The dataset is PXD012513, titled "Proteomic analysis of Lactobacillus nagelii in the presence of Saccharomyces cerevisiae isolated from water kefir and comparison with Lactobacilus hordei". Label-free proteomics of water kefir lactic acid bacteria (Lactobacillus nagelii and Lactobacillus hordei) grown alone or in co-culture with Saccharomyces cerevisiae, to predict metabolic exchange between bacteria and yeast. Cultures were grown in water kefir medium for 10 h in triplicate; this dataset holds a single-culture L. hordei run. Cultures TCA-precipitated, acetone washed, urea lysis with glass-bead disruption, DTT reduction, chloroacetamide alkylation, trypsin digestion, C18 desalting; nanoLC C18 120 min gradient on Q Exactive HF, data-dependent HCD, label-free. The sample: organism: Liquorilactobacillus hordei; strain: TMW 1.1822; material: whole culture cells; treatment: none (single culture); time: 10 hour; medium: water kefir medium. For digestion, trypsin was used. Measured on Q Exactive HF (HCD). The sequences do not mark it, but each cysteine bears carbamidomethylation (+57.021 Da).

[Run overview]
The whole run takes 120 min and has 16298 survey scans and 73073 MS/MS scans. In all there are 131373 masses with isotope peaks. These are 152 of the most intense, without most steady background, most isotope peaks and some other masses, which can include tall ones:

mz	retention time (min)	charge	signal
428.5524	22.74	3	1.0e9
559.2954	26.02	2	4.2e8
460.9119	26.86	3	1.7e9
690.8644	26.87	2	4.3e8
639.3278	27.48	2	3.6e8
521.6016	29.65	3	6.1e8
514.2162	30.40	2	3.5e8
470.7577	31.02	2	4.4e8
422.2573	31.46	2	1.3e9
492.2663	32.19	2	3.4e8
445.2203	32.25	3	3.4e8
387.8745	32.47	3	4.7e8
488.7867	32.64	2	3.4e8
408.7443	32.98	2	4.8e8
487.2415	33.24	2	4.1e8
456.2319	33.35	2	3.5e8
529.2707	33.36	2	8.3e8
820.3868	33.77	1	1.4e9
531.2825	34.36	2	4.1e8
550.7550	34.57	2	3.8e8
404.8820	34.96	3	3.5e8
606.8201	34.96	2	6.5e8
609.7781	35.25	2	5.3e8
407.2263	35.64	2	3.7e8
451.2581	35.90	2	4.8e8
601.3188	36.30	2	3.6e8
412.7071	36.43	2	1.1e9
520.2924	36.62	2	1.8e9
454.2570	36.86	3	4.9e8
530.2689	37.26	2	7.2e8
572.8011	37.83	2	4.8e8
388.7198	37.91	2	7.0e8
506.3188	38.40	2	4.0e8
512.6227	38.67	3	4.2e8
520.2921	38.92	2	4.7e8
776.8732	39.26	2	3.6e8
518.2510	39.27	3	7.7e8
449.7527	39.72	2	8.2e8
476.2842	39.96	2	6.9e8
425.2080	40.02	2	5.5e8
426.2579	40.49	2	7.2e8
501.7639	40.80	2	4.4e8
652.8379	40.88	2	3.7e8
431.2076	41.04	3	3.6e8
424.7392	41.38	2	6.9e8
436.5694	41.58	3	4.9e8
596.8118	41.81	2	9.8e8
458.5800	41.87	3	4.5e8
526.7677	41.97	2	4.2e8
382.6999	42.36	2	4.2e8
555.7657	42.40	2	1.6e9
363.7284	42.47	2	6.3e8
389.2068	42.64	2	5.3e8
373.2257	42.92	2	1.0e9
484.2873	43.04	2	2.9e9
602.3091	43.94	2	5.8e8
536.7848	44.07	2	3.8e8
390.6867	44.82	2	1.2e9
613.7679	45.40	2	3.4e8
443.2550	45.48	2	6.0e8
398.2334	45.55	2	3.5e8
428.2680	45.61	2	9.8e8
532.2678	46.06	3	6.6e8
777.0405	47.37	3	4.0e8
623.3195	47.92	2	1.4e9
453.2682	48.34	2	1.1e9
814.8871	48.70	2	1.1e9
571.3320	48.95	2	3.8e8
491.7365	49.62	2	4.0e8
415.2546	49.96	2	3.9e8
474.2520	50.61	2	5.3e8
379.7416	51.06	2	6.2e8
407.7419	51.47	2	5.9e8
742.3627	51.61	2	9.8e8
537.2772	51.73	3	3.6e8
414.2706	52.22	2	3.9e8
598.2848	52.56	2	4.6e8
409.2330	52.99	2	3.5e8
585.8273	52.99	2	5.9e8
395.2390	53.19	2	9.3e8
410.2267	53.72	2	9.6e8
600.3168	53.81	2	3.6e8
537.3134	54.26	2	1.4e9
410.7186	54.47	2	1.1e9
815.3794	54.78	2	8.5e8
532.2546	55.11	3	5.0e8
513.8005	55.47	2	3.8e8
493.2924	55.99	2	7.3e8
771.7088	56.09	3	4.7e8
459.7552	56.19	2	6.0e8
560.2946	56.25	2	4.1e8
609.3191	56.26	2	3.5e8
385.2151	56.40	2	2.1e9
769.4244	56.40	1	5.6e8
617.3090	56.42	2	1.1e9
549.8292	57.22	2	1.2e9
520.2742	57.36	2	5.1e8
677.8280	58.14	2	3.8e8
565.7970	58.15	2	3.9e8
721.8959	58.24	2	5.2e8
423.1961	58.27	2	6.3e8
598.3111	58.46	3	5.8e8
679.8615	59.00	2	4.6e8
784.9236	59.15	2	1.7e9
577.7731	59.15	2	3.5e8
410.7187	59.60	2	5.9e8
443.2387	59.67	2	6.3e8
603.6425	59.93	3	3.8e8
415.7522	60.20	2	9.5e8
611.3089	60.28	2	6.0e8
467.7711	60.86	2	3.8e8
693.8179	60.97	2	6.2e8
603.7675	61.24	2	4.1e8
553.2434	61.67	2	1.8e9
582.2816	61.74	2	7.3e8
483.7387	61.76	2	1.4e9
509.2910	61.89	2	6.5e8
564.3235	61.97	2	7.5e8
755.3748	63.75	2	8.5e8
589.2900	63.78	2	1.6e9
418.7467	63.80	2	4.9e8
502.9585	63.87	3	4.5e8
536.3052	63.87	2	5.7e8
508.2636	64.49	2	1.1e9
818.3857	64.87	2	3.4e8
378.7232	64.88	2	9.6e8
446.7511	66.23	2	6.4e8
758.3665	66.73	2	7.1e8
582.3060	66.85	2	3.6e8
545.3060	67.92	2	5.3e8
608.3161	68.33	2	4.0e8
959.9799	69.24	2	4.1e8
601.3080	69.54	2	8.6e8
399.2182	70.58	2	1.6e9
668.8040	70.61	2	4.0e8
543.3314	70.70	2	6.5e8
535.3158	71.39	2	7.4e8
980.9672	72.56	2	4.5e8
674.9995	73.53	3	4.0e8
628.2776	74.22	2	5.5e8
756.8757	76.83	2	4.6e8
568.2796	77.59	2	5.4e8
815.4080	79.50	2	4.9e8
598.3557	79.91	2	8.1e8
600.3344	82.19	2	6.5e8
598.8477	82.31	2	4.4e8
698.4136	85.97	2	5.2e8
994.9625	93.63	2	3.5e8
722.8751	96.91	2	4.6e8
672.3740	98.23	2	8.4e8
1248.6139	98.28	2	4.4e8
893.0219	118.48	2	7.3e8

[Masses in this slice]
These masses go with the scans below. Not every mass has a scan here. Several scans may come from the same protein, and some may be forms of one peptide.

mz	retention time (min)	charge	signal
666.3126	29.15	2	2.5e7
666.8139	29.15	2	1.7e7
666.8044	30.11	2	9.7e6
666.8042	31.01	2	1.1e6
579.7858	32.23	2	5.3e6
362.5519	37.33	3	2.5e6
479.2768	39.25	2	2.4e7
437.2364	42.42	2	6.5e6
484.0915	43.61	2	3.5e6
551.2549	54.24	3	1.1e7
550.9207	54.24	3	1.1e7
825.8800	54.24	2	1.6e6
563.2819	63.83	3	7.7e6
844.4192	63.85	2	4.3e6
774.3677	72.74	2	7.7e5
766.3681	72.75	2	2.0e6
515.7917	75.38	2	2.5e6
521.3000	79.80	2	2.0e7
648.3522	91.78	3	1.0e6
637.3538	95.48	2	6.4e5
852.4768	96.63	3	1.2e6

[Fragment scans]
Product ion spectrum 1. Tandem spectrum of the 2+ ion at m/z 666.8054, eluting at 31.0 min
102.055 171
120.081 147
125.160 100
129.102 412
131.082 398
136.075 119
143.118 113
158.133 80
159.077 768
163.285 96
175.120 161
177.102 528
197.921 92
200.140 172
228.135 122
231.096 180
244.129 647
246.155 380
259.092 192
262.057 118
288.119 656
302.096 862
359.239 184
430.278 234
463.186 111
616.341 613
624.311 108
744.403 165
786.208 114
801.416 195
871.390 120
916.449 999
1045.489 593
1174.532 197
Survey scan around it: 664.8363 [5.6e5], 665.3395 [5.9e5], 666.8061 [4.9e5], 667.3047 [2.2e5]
What each peak is:
| m/z | ion |
|---|---|
| 175.120 | y1 |
| 246.155 | y2 |
| 359.239 | y3 |
| 430.278 | y4 |
| 616.341 | y6 |
| 744.403 | y7 |
| 801.416 | y8 |
| 916.449 | y9 |
| 1045.489 | y10 |
| 1174.532 | y11 |
| 159.077 | b2 |
| 288.119 | b3 |
| 131.082 | a2 |
| 231.096 | internal EE-CO |
| 259.092 | internal EE |
| 302.096 | internal EN(+0.98)G |
| 102.055 | imm E |
Top hit: SAEEN(+0.98)GQGEALAR
Probability: 98%
Protein: acetyl-CoA carboxytransferase (BSQ49_03640, A0A3Q8C942, Liquorilactobacillus hordei)

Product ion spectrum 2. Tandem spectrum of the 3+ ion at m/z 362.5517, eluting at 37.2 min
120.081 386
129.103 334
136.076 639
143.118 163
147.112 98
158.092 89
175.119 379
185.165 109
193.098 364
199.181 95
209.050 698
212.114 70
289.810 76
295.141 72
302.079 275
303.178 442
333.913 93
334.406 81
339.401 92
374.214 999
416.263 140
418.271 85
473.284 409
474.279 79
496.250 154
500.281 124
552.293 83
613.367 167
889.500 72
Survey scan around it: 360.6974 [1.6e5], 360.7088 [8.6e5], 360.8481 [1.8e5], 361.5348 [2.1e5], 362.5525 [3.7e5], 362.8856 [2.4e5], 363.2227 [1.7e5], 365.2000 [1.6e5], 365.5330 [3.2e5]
What each peak is:
| m/z | ion |
|---|---|
| 175.119 | y1 |
| 303.178 | y3 |
| 374.214 | y4 |
| 473.284 | y5 |
| 500.281 | b5 |
| 613.367 | b6 |
| 158.092 | y1-NH3 |
Top hit: KTAAQIVAGAR
Probability: 99%
Protein: acetyl-CoA carboxytransferase (BSQ49_03640, A0A3Q8C942, Liquorilactobacillus hordei)

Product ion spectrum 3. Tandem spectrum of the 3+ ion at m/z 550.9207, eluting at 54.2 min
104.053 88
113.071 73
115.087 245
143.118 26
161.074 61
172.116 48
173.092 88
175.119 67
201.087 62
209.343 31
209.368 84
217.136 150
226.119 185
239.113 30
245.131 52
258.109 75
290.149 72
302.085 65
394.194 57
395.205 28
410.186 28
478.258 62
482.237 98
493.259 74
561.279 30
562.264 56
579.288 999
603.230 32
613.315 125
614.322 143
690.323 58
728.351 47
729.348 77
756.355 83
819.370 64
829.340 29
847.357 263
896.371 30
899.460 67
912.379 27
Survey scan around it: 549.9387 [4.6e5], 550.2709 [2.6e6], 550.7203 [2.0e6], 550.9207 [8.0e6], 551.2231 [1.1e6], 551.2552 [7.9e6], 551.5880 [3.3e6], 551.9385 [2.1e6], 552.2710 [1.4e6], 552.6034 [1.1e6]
What each peak is:
| m/z | ion |
|---|---|
| 175.119 | y1 |
| 395.205 | y3 |
| 482.237 | y4 |
| 579.288 | y5 |
| 290.149 | y5^2 |
| 245.131 | b2 |
| 847.357 | b7 |
| 561.279 | y5-H2O |
| 562.264 | y5-NH3 |
| 690.323 | y6-NH3 |
| 394.194 | y7-NH3^2 |
| 217.136 | a2 |
| 819.370 | a7 |
| 226.119 | internal PQ |
| 239.113 | internal TH |
| 104.053 | imm M |
Top hit: MLTHFGCPQPSGYR
Probability: 90%
Protein: acetyl-CoA carboxytransferase (BSQ49_03640, A0A3Q8C942, Liquorilactobacillus hordei)

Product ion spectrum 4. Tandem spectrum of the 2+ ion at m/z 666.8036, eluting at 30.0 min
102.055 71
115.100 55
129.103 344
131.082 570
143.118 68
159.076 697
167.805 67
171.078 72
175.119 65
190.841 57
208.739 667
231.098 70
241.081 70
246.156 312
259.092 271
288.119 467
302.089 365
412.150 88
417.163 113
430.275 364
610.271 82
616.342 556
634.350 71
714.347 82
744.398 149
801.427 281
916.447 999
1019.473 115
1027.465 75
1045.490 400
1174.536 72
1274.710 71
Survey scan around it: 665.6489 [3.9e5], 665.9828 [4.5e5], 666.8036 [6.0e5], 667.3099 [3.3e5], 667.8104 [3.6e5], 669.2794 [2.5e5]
The same precursor as scan 1. Shared peaks include scan 1's y2, y4, y6, y7, y8, y9, y10 and y11.
What each peak is:
| m/z | ion |
|---|---|
| 175.119 | y1 |
| 246.156 | y2 |
| 430.275 | y4 |
| 616.342 | y6 |
| 744.398 | y7 |
| 801.427 | y8 |
| 916.447 | y9 |
| 1045.490 | y10 |
| 1174.536 | y11 |
| 159.076 | b2 |
| 288.119 | b3 |
| 417.163 | b4 |
| 131.082 | a2 |
| 231.098 | internal EE-CO |
| 241.081 | internal EE-H2O |
| 259.092 | internal EE |
| 102.055 | imm E |
Top hit: SAEEN(+0.98)GQGEALAR
Probability: 98%
Protein: acetyl-CoA carboxytransferase (BSQ49_03640, A0A3Q8C942, Liquorilactobacillus hordei)

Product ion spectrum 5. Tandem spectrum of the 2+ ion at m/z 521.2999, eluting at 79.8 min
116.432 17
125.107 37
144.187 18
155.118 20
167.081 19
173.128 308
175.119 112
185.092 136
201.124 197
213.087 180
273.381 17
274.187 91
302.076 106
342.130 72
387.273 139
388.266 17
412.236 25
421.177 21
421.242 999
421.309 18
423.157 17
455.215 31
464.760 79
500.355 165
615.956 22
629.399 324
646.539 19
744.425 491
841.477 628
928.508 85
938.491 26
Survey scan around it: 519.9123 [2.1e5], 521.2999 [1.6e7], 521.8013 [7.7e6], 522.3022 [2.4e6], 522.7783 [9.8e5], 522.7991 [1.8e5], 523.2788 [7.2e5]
What each peak is:
| m/z | ion |
|---|---|
| 175.119 | y1 |
| 274.187 | y2 |
| 387.273 | y3 |
| 500.355 | y4 |
| 629.399 | y5 |
| 744.425 | y6 |
| 841.477 | y7 |
| 421.242 | y7^2 |
| 928.508 | y8 |
| 464.760 | y8^2 |
| 201.124 | b2 |
| 412.236 | y7-H2O^2 |
| 173.128 | a2 |
| 167.081 | internal SP-H2O |
| 185.092 | internal SP |
| 213.087 | internal PD |
| 342.130 | internal PDE |
| 455.215 | internal PDEL |
Top hit: LSPDELLVR
Probability: 99%
Protein: acetyl-CoA carboxytransferase (BSQ49_03640, A0A3Q8C942, Liquorilactobacillus hordei)

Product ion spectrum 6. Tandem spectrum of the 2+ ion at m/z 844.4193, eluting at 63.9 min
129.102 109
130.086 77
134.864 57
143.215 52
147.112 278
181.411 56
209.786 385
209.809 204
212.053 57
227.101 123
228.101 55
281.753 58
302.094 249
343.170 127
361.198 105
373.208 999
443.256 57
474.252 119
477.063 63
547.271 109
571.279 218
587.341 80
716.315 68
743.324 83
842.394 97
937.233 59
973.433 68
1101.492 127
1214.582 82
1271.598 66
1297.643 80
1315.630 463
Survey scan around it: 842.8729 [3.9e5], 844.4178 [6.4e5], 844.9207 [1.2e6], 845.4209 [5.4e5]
What each peak is:
| m/z | ion |
|---|---|
| 147.112 | y1 |
| 373.208 | y3 |
| 474.252 | y4 |
| 587.341 | y5 |
| 343.170 | b3 |
| 743.324 | b7 |
| 842.394 | b8 |
| 973.433 | b9 |
| 1101.492 | b10 |
| 1214.582 | b11 |
| 1315.630 | b12 |
| 129.102 | y1-H2O |
| 130.086 | y1-NH3 |
| 227.101 | internal PE |
Top hit: RADEAAEVMQLTPEK
Probability: 99%
Protein: acetyl-CoA carboxytransferase (BSQ49_03640, A0A3Q8C942, Liquorilactobacillus hordei)

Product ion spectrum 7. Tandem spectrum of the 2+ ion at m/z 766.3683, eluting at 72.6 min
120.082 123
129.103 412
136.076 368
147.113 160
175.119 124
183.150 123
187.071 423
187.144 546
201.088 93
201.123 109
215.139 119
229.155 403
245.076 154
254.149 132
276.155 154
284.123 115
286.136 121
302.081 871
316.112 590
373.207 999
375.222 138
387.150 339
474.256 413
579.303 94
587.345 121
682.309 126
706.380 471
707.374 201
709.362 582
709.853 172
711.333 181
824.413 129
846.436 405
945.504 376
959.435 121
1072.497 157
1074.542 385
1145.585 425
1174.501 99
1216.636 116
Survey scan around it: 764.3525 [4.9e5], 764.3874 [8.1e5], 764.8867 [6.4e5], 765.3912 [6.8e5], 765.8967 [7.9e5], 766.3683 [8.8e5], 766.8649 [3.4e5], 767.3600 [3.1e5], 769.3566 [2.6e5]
Compared with scan 6, the neutral mass is about 156.10 Da lighter. Shared peaks include scan 6's y1, y3, y4 and y5. Moved by the same mass: that scan's b3 to 187.071 (b2 here).
What each peak is:
| m/z | ion |
|---|---|
| 147.113 | y1 |
| 276.155 | y2 |
| 373.207 | y3 |
| 474.256 | y4 |
| 587.345 | y5 |
| 846.436 | y7 |
| 945.504 | y8 |
| 1074.542 | y9 |
| 1145.585 | y10 |
| 187.071 | b2 |
| 316.112 | b3 |
| 387.150 | b4 |
| 129.103 | y1-H2O |
| 187.144 | internal LT-CO |
| 201.088 | internal EA |
| 215.139 | internal LT |
| 245.076 | internal DE |
Top hit: ADEAAEVMQLTPEK
Probability: 99%
Protein: acetyl-CoA carboxytransferase (BSQ49_03640, A0A3Q8C942, Liquorilactobacillus hordei)

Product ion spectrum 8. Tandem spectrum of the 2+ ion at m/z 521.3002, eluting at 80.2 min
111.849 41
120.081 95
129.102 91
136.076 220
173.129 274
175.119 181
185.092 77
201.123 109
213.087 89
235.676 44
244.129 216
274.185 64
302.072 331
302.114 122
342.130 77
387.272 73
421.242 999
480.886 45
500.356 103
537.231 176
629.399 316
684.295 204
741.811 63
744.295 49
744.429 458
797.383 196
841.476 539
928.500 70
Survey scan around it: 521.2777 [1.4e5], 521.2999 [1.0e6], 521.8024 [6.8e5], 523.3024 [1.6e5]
The same precursor as scan 5 and at about the same time. Shared peaks include that scan's y2, y3, y4, y5, y6, y7, y7^2 and y8.
What each peak is:
| m/z | ion |
|---|---|
| 175.119 | y1 |
| 274.185 | y2 |
| 387.272 | y3 |
| 500.356 | y4 |
| 629.399 | y5 |
| 744.429 | y6 |
| 841.476 | y7 |
| 421.242 | y7^2 |
| 928.500 | y8 |
| 201.123 | b2 |
| 173.129 | a2 |
| 185.092 | internal SP |
| 213.087 | internal PD |
| 342.130 | internal PDE |
Top hit: LSPDELLVR
Probability: 99%
Protein: acetyl-CoA carboxytransferase (BSQ49_03640, A0A3Q8C942, Liquorilactobacillus hordei)

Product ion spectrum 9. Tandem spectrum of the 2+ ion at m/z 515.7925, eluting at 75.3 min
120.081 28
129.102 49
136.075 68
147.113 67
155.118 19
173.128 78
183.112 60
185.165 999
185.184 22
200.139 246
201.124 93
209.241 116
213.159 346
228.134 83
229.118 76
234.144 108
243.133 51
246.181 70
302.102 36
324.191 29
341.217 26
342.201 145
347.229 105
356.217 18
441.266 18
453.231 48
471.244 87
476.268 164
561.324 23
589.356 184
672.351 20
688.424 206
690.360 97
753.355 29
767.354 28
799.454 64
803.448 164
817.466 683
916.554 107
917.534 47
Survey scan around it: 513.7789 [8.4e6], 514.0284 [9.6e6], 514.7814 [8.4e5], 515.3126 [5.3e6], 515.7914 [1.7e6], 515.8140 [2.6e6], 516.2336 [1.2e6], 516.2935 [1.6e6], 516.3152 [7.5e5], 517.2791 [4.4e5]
What each peak is:
| m/z | ion |
|---|---|
| 147.113 | y1 |
| 246.181 | y2 |
| 561.324 | y5 |
| 690.360 | y6 |
| 803.448 | y7 |
| 228.134 | b2 |
| 341.217 | b3 |
| 129.102 | y1-H2O |
| 672.351 | y6-H2O |
| 324.191 | b3-NH3 |
| 453.231 | b4-NH3 |
| 200.139 | a2 |
Top hit: NLLEISDVK
Probability: 99%
Protein: acetyl-CoA carboxytransferase (BSQ49_03640, A0A3Q8C942, Liquorilactobacillus hordei)

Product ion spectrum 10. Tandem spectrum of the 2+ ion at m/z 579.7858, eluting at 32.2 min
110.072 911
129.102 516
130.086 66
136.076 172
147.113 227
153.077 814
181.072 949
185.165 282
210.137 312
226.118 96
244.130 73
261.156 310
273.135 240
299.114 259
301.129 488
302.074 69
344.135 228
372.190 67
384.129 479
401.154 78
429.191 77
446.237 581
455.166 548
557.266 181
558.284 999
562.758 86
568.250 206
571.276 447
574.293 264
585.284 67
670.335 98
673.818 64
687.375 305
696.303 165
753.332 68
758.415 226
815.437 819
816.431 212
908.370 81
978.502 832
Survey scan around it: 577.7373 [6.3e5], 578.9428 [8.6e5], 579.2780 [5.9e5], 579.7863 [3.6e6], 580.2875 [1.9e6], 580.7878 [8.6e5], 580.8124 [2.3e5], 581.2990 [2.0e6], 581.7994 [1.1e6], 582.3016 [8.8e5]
What each peak is: none made
Top hit: unknown

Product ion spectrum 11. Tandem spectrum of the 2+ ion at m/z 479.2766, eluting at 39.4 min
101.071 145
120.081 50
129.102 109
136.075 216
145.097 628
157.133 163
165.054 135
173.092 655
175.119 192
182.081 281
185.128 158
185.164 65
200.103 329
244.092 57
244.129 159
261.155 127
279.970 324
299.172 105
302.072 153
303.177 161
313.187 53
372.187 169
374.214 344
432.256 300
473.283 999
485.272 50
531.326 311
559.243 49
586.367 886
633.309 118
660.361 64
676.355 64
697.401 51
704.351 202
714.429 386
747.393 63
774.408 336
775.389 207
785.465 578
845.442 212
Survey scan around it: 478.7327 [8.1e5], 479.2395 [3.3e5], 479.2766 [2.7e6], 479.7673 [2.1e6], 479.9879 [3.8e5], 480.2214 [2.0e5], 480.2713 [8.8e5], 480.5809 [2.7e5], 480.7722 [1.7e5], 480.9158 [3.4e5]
Compared with scan 2, the neutral mass is about 128.09 Da lighter. Shared peaks include that scan's y1, y3, y4 and y5. Moved by the same mass: that scan's b5 to 372.187 (b4 here), b6 to 485.272 (b5 here).
What each peak is:
| m/z | ion |
|---|---|
| 175.119 | y1 |
| 303.177 | y3 |
| 374.214 | y4 |
| 473.283 | y5 |
| 586.367 | y6 |
| 714.429 | y7 |
| 785.465 | y8 |
| 173.092 | b2 |
| 244.129 | b3 |
| 372.187 | b4 |
| 485.272 | b5 |
| 697.401 | y7-NH3 |
| 145.097 | a2 |
| 200.103 | internal AQ |
| 299.172 | internal VAGA |
| 313.187 | internal AQI |
| 101.071 | imm Q |
Top hit: TAAQIVAGAR
Probability: 99%
Protein: acetyl-CoA carboxytransferase (BSQ49_03640, A0A3Q8C942, Liquorilactobacillus hordei)

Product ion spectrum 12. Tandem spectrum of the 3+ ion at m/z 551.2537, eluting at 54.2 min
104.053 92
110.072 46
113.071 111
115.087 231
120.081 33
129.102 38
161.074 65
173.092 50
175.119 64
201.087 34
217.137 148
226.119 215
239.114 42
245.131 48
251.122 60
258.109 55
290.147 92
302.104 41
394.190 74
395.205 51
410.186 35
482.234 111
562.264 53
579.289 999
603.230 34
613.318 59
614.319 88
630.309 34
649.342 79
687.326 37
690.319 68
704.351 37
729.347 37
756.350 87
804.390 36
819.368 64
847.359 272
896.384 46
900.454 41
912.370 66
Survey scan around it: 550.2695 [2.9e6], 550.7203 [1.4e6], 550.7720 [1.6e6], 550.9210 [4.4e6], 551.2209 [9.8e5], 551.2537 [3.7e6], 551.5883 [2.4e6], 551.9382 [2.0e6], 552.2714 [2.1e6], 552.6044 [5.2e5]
What each peak is:
| m/z | ion |
|---|---|
| 175.119 | y1 |
| 395.205 | y3 |
| 482.234 | y4 |
| 579.289 | y5 |
| 290.147 | y5^2 |
| 804.390 | y7 |
| 245.131 | b2 |
| 630.309 | b5 |
| 687.326 | b6 |
| 847.359 | b7 |
| 562.264 | y5-NH3 |
| 690.319 | y6-NH3 |
| 394.190 | y7-NH3^2 |
| 217.137 | a2 |
| 819.368 | a7 |
| 226.119 | internal PQ |
| 239.114 | internal TH |
| 104.053 | imm M |
| 110.072 | imm H |
| 120.081 | imm F |
Top hit: MLTHFGCPQPSGYR via the M+1 peak
Probability: 99%
Protein: acetyl-CoA carboxytransferase (BSQ49_03640, A0A3Q8C942, Liquorilactobacillus hordei)

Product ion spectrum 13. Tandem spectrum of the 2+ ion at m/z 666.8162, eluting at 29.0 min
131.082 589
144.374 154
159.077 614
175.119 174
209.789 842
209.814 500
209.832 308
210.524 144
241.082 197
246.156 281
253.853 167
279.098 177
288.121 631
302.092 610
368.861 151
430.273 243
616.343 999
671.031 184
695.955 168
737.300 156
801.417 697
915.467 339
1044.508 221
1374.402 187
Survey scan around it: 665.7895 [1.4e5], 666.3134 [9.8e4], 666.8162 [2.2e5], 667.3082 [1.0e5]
What each peak is:
| m/z | ion |
|---|---|
| 175.119 | y1 |
| 246.156 | y2 |
| 616.343 | y6 |
| 801.417 | y8 |
| 915.467 | y9 |
| 1044.508 | y10 |
| 159.077 | b2 |
| 288.121 | b3 |
| 131.082 | a2 |
Top hit: SAEENGQGEALAR via the M+1 peak
Probability: 98%
Protein: acetyl-CoA carboxytransferase (BSQ49_03640, A0A3Q8C942, Liquorilactobacillus hordei)

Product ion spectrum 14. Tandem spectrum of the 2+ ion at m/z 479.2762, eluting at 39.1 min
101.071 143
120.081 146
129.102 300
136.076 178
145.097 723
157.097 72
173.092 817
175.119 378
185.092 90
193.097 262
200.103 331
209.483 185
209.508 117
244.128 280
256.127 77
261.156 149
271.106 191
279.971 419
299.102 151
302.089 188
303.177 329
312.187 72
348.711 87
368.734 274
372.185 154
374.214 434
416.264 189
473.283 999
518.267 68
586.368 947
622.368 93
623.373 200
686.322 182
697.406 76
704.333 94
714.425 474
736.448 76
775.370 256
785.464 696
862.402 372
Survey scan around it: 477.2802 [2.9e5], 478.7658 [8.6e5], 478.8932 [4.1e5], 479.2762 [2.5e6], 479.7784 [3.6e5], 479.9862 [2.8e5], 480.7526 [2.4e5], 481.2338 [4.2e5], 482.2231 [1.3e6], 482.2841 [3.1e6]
The same precursor as scan 11 and at about the same time. The peaks in common include scan 11's b4, y1, y3, y4, y5, y6, y7 and y8.
What each peak is:
| m/z | ion |
|---|---|
| 175.119 | y1 |
| 303.177 | y3 |
| 374.214 | y4 |
| 473.283 | y5 |
| 586.368 | y6 |
| 714.425 | y7 |
| 785.464 | y8 |
| 173.092 | b2 |
| 244.128 | b3 |
| 372.185 | b4 |
| 145.097 | a2 |
| 200.103 | internal AQ |
| 101.071 | imm Q |
Top hit: TAAQIVAGAR
Probability: 99%
Protein: acetyl-CoA carboxytransferase (BSQ49_03640, A0A3Q8C942, Liquorilactobacillus hordei)

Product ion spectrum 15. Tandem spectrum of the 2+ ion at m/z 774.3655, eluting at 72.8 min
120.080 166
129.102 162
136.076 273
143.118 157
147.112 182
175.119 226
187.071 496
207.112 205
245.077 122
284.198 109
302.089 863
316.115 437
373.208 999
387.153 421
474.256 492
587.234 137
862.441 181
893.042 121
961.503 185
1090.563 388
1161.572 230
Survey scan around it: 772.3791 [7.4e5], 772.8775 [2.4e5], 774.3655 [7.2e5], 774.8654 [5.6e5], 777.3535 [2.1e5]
Against scan 7, this peptide measures about 15.99 Da heavier. The peaks in common include that scan's b2, b3, b4, y1, y3 and y4. Moved by the same mass: scan 7's y7 to 862.441, y8 to 961.503, y10 to 1161.572.
What each peak is:
| m/z | ion |
|---|---|
| 147.112 | y1 |
| 373.208 | y3 |
| 474.256 | y4 |
| 862.441 | y7 |
| 961.503 | y8 |
| 1090.563 | y9 |
| 1161.572 | y10 |
| 187.071 | b2 |
| 316.115 | b3 |
| 387.153 | b4 |
| 587.234 | b6 |
| 129.102 | y1-H2O |
| 245.077 | internal DE |
Top hit: ADEAAEVM(+15.99)QLTPEK
Probability: 99%
Protein: acetyl-CoA carboxytransferase (BSQ49_03640, A0A3Q8C942, Liquorilactobacillus hordei)

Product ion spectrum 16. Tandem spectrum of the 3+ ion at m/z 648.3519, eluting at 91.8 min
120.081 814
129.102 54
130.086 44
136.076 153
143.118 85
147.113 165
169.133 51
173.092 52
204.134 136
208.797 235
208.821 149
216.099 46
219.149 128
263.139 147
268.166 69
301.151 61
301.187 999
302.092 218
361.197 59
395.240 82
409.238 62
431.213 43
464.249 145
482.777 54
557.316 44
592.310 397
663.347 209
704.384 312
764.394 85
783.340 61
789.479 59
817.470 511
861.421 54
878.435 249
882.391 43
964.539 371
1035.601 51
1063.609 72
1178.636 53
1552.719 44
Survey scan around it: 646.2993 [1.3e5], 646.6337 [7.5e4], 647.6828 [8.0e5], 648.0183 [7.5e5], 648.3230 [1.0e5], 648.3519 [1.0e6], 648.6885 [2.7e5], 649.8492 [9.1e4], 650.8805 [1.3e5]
What each peak is:
| m/z | ion |
|---|---|
| 147.113 | y1 |
| 204.134 | y2 |
| 301.187 | y3 |
| 464.249 | y4 |
| 592.310 | y6 |
| 663.347 | y7 |
| 764.394 | y8 |
| 878.435 | y9 |
| 361.197 | b3 |
| 557.316 | b5 |
| 704.384 | b6 |
| 817.470 | b7 |
| 409.238 | b7^2 |
| 964.539 | b8 |
| 482.777 | b8^2 |
| 1063.609 | b9 |
| 129.102 | y1-H2O |
| 130.086 | y1-NH3 |
| 431.213 | y9-NH3^2 |
| 789.479 | a7 |
| 173.092 | internal TA |
| 216.099 | internal NT |
| 301.151 | internal TAGA |
| 120.081 | imm F |
| 136.076 | imm Y |
Top hit: FGRPVFIFVNTAGAYPGK via the M+2 peak
Probability: 99%
Protein: acetyl-CoA carboxytransferase (BSQ49_03640, A0A3Q8C942, Liquorilactobacillus hordei)

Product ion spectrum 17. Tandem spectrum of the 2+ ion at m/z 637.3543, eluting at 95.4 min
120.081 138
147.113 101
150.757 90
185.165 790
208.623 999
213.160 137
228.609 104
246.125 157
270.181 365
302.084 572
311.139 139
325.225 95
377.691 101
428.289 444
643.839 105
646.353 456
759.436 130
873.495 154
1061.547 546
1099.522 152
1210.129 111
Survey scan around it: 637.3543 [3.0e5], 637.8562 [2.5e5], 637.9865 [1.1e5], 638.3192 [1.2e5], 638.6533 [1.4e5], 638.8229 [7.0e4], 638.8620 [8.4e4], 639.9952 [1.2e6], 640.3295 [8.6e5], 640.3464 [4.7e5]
What each peak is:
| m/z | ion |
|---|---|
| 147.113 | y1 |
| 428.289 | y4 |
| 646.353 | y6 |
| 759.436 | y7 |
| 873.495 | y8 |
| 1061.547 | y10 |
| 213.160 | b2 |
| 270.181 | b3 |
| 185.165 | a2 |
Top hit: VLGMNLSMPLAK
Probability: 99%
Protein: Riboflavin transporter (BSQ49_06400, A0A3Q8C9N5, Liquorilactobacillus hordei)

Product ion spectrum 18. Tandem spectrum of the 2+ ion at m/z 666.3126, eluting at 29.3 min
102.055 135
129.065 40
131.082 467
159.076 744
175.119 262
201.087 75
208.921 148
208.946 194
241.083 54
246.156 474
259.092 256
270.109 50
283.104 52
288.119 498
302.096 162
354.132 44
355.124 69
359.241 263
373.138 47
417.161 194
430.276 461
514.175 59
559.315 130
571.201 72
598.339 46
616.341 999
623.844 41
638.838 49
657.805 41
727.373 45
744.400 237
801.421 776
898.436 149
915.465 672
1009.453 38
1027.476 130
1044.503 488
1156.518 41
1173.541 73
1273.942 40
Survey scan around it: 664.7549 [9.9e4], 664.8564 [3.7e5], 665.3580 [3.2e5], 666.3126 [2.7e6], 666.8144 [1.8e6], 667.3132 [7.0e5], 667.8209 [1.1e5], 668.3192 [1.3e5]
Against scan 4, this peptide measures about 0.98 Da lighter. Recurring here: scan 4's b3, b4, y1, y2, y4, y6, y7 and y8. Moved by the same mass: scan 4's y9 to 915.465, y10 to 1044.503, y11 to 1173.541.
What each peak is:
| m/z | ion |
|---|---|
| 175.119 | y1 |
| 246.156 | y2 |
| 359.241 | y3 |
| 430.276 | y4 |
| 559.315 | y5 |
| 616.341 | y6 |
| 744.400 | y7 |
| 801.421 | y8 |
| 915.465 | y9 |
| 1044.503 | y10 |
| 1173.541 | y11 |
| 159.076 | b2 |
| 288.119 | b3 |
| 417.161 | b4 |
| 727.373 | y7-NH3 |
| 898.436 | y9-NH3 |
| 1027.476 | y10-NH3 |
| 1156.518 | y11-NH3 |
| 270.109 | b3-H2O |
| 514.175 | b5-NH3 |
| 571.201 | b6-NH3 |
| 131.082 | a2 |
| 657.805 | precursor-NH3^2 |
| 201.087 | internal AE |
| 241.083 | internal EE-H2O |
| 259.092 | internal EE |
| 355.124 | internal EEN-H2O |
| 373.138 | internal EEN |
| 102.055 | imm E |
Top hit: SAEENGQGEALAR
Probability: 98%
Protein: acetyl-CoA carboxytransferase (BSQ49_03640, A0A3Q8C942, Liquorilactobacillus hordei)

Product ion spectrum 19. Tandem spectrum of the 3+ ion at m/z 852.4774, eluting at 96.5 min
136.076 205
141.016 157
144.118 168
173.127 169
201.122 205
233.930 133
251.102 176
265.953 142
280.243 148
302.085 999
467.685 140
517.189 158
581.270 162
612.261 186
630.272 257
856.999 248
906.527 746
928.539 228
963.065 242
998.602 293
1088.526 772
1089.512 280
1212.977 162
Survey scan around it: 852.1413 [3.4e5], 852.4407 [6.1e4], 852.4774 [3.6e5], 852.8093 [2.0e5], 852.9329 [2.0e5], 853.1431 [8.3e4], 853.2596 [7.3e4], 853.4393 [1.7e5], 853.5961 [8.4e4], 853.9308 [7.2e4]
What each peak is:
| m/z | ion |
|---|---|
| 928.539 | y9 |
| 856.999 | y18^2 |
| 906.527 | y19^2 |
| 963.065 | y20^2 |
| 998.602 | y21^2 |
| 201.122 | b2 |
| 630.272 | b7 |
| 612.261 | b7-H2O |
| 173.127 | a2 |
Top hit: LSGDDAAIVGGIATLSGKPVTVIGTNK via the M+1 peak
Probability: 60%
Protein: acetyl-CoA carboxytransferase (BSQ49_03640, A0A3Q8C942, Liquorilactobacillus hordei), if the peptide is right

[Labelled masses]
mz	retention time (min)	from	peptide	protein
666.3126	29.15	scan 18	SAEENGQGEALAR	acetyl-CoA carboxytransferase (A0A3Q8C942)
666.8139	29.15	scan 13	SAEENGQGEALAR via the M+1 peak	acetyl-CoA carboxytransferase (A0A3Q8C942)
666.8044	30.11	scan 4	SAEEN(+0.98)GQGEALAR	acetyl-CoA carboxytransferase (A0A3Q8C942)
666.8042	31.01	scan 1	SAEEN(+0.98)GQGEALAR	acetyl-CoA carboxytransferase (A0A3Q8C942)
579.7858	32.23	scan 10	unknown	-
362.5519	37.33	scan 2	KTAAQIVAGAR	acetyl-CoA carboxytransferase (A0A3Q8C942)
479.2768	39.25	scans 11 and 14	TAAQIVAGAR	acetyl-CoA carboxytransferase (A0A3Q8C942)
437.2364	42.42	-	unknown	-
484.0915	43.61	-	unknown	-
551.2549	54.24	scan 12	MLTHFGCPQPSGYR via the M+1 peak	acetyl-CoA carboxytransferase (A0A3Q8C942)
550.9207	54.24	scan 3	MLTHFGCPQPSGYR	acetyl-CoA carboxytransferase (A0A3Q8C942)
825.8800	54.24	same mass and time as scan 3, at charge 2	MLTHFGCPQPSGYR	acetyl-CoA carboxytransferase (A0A3Q8C942)
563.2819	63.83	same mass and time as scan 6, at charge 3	RADEAAEVMQLTPEK	acetyl-CoA carboxytransferase (A0A3Q8C942)
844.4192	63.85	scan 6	RADEAAEVMQLTPEK	acetyl-CoA carboxytransferase (A0A3Q8C942)
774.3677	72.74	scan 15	ADEAAEVM(+15.99)QLTPEK	acetyl-CoA carboxytransferase (A0A3Q8C942)
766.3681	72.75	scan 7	ADEAAEVMQLTPEK	acetyl-CoA carboxytransferase (A0A3Q8C942)
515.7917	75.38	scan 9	NLLEISDVK	acetyl-CoA carboxytransferase (A0A3Q8C942)
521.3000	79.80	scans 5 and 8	LSPDELLVR	acetyl-CoA carboxytransferase (A0A3Q8C942)
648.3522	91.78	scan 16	FGRPVFIFVNTAGAYPGK via the M+2 peak	acetyl-CoA carboxytransferase (A0A3Q8C942)
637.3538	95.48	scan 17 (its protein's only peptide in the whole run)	VLGMNLSMPLAK	Riboflavin transporter (A0A3Q8C9N5) (rests on one peptide)
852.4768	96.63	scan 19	LSGDDAAIVGGIATLSGKPVTVIGTNK via the M+1 peak (uncertain)	acetyl-CoA carboxytransferase (A0A3Q8C942), if the peptide is right

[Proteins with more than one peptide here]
- Scans 1, 2, 3, 4, 5, 6, 7, 8, 9, 11, 12, 13, 14, 15, 16 and 18: 9 peptides of acetyl-CoA carboxytransferase (BSQ49_03640, A0A3Q8C942, Liquorilactobacillus hordei). These scans cover residues 9-19, 79-92, 104-143, 194-208 and 246-254 of its 262 residues. Scan 19 may belong here too.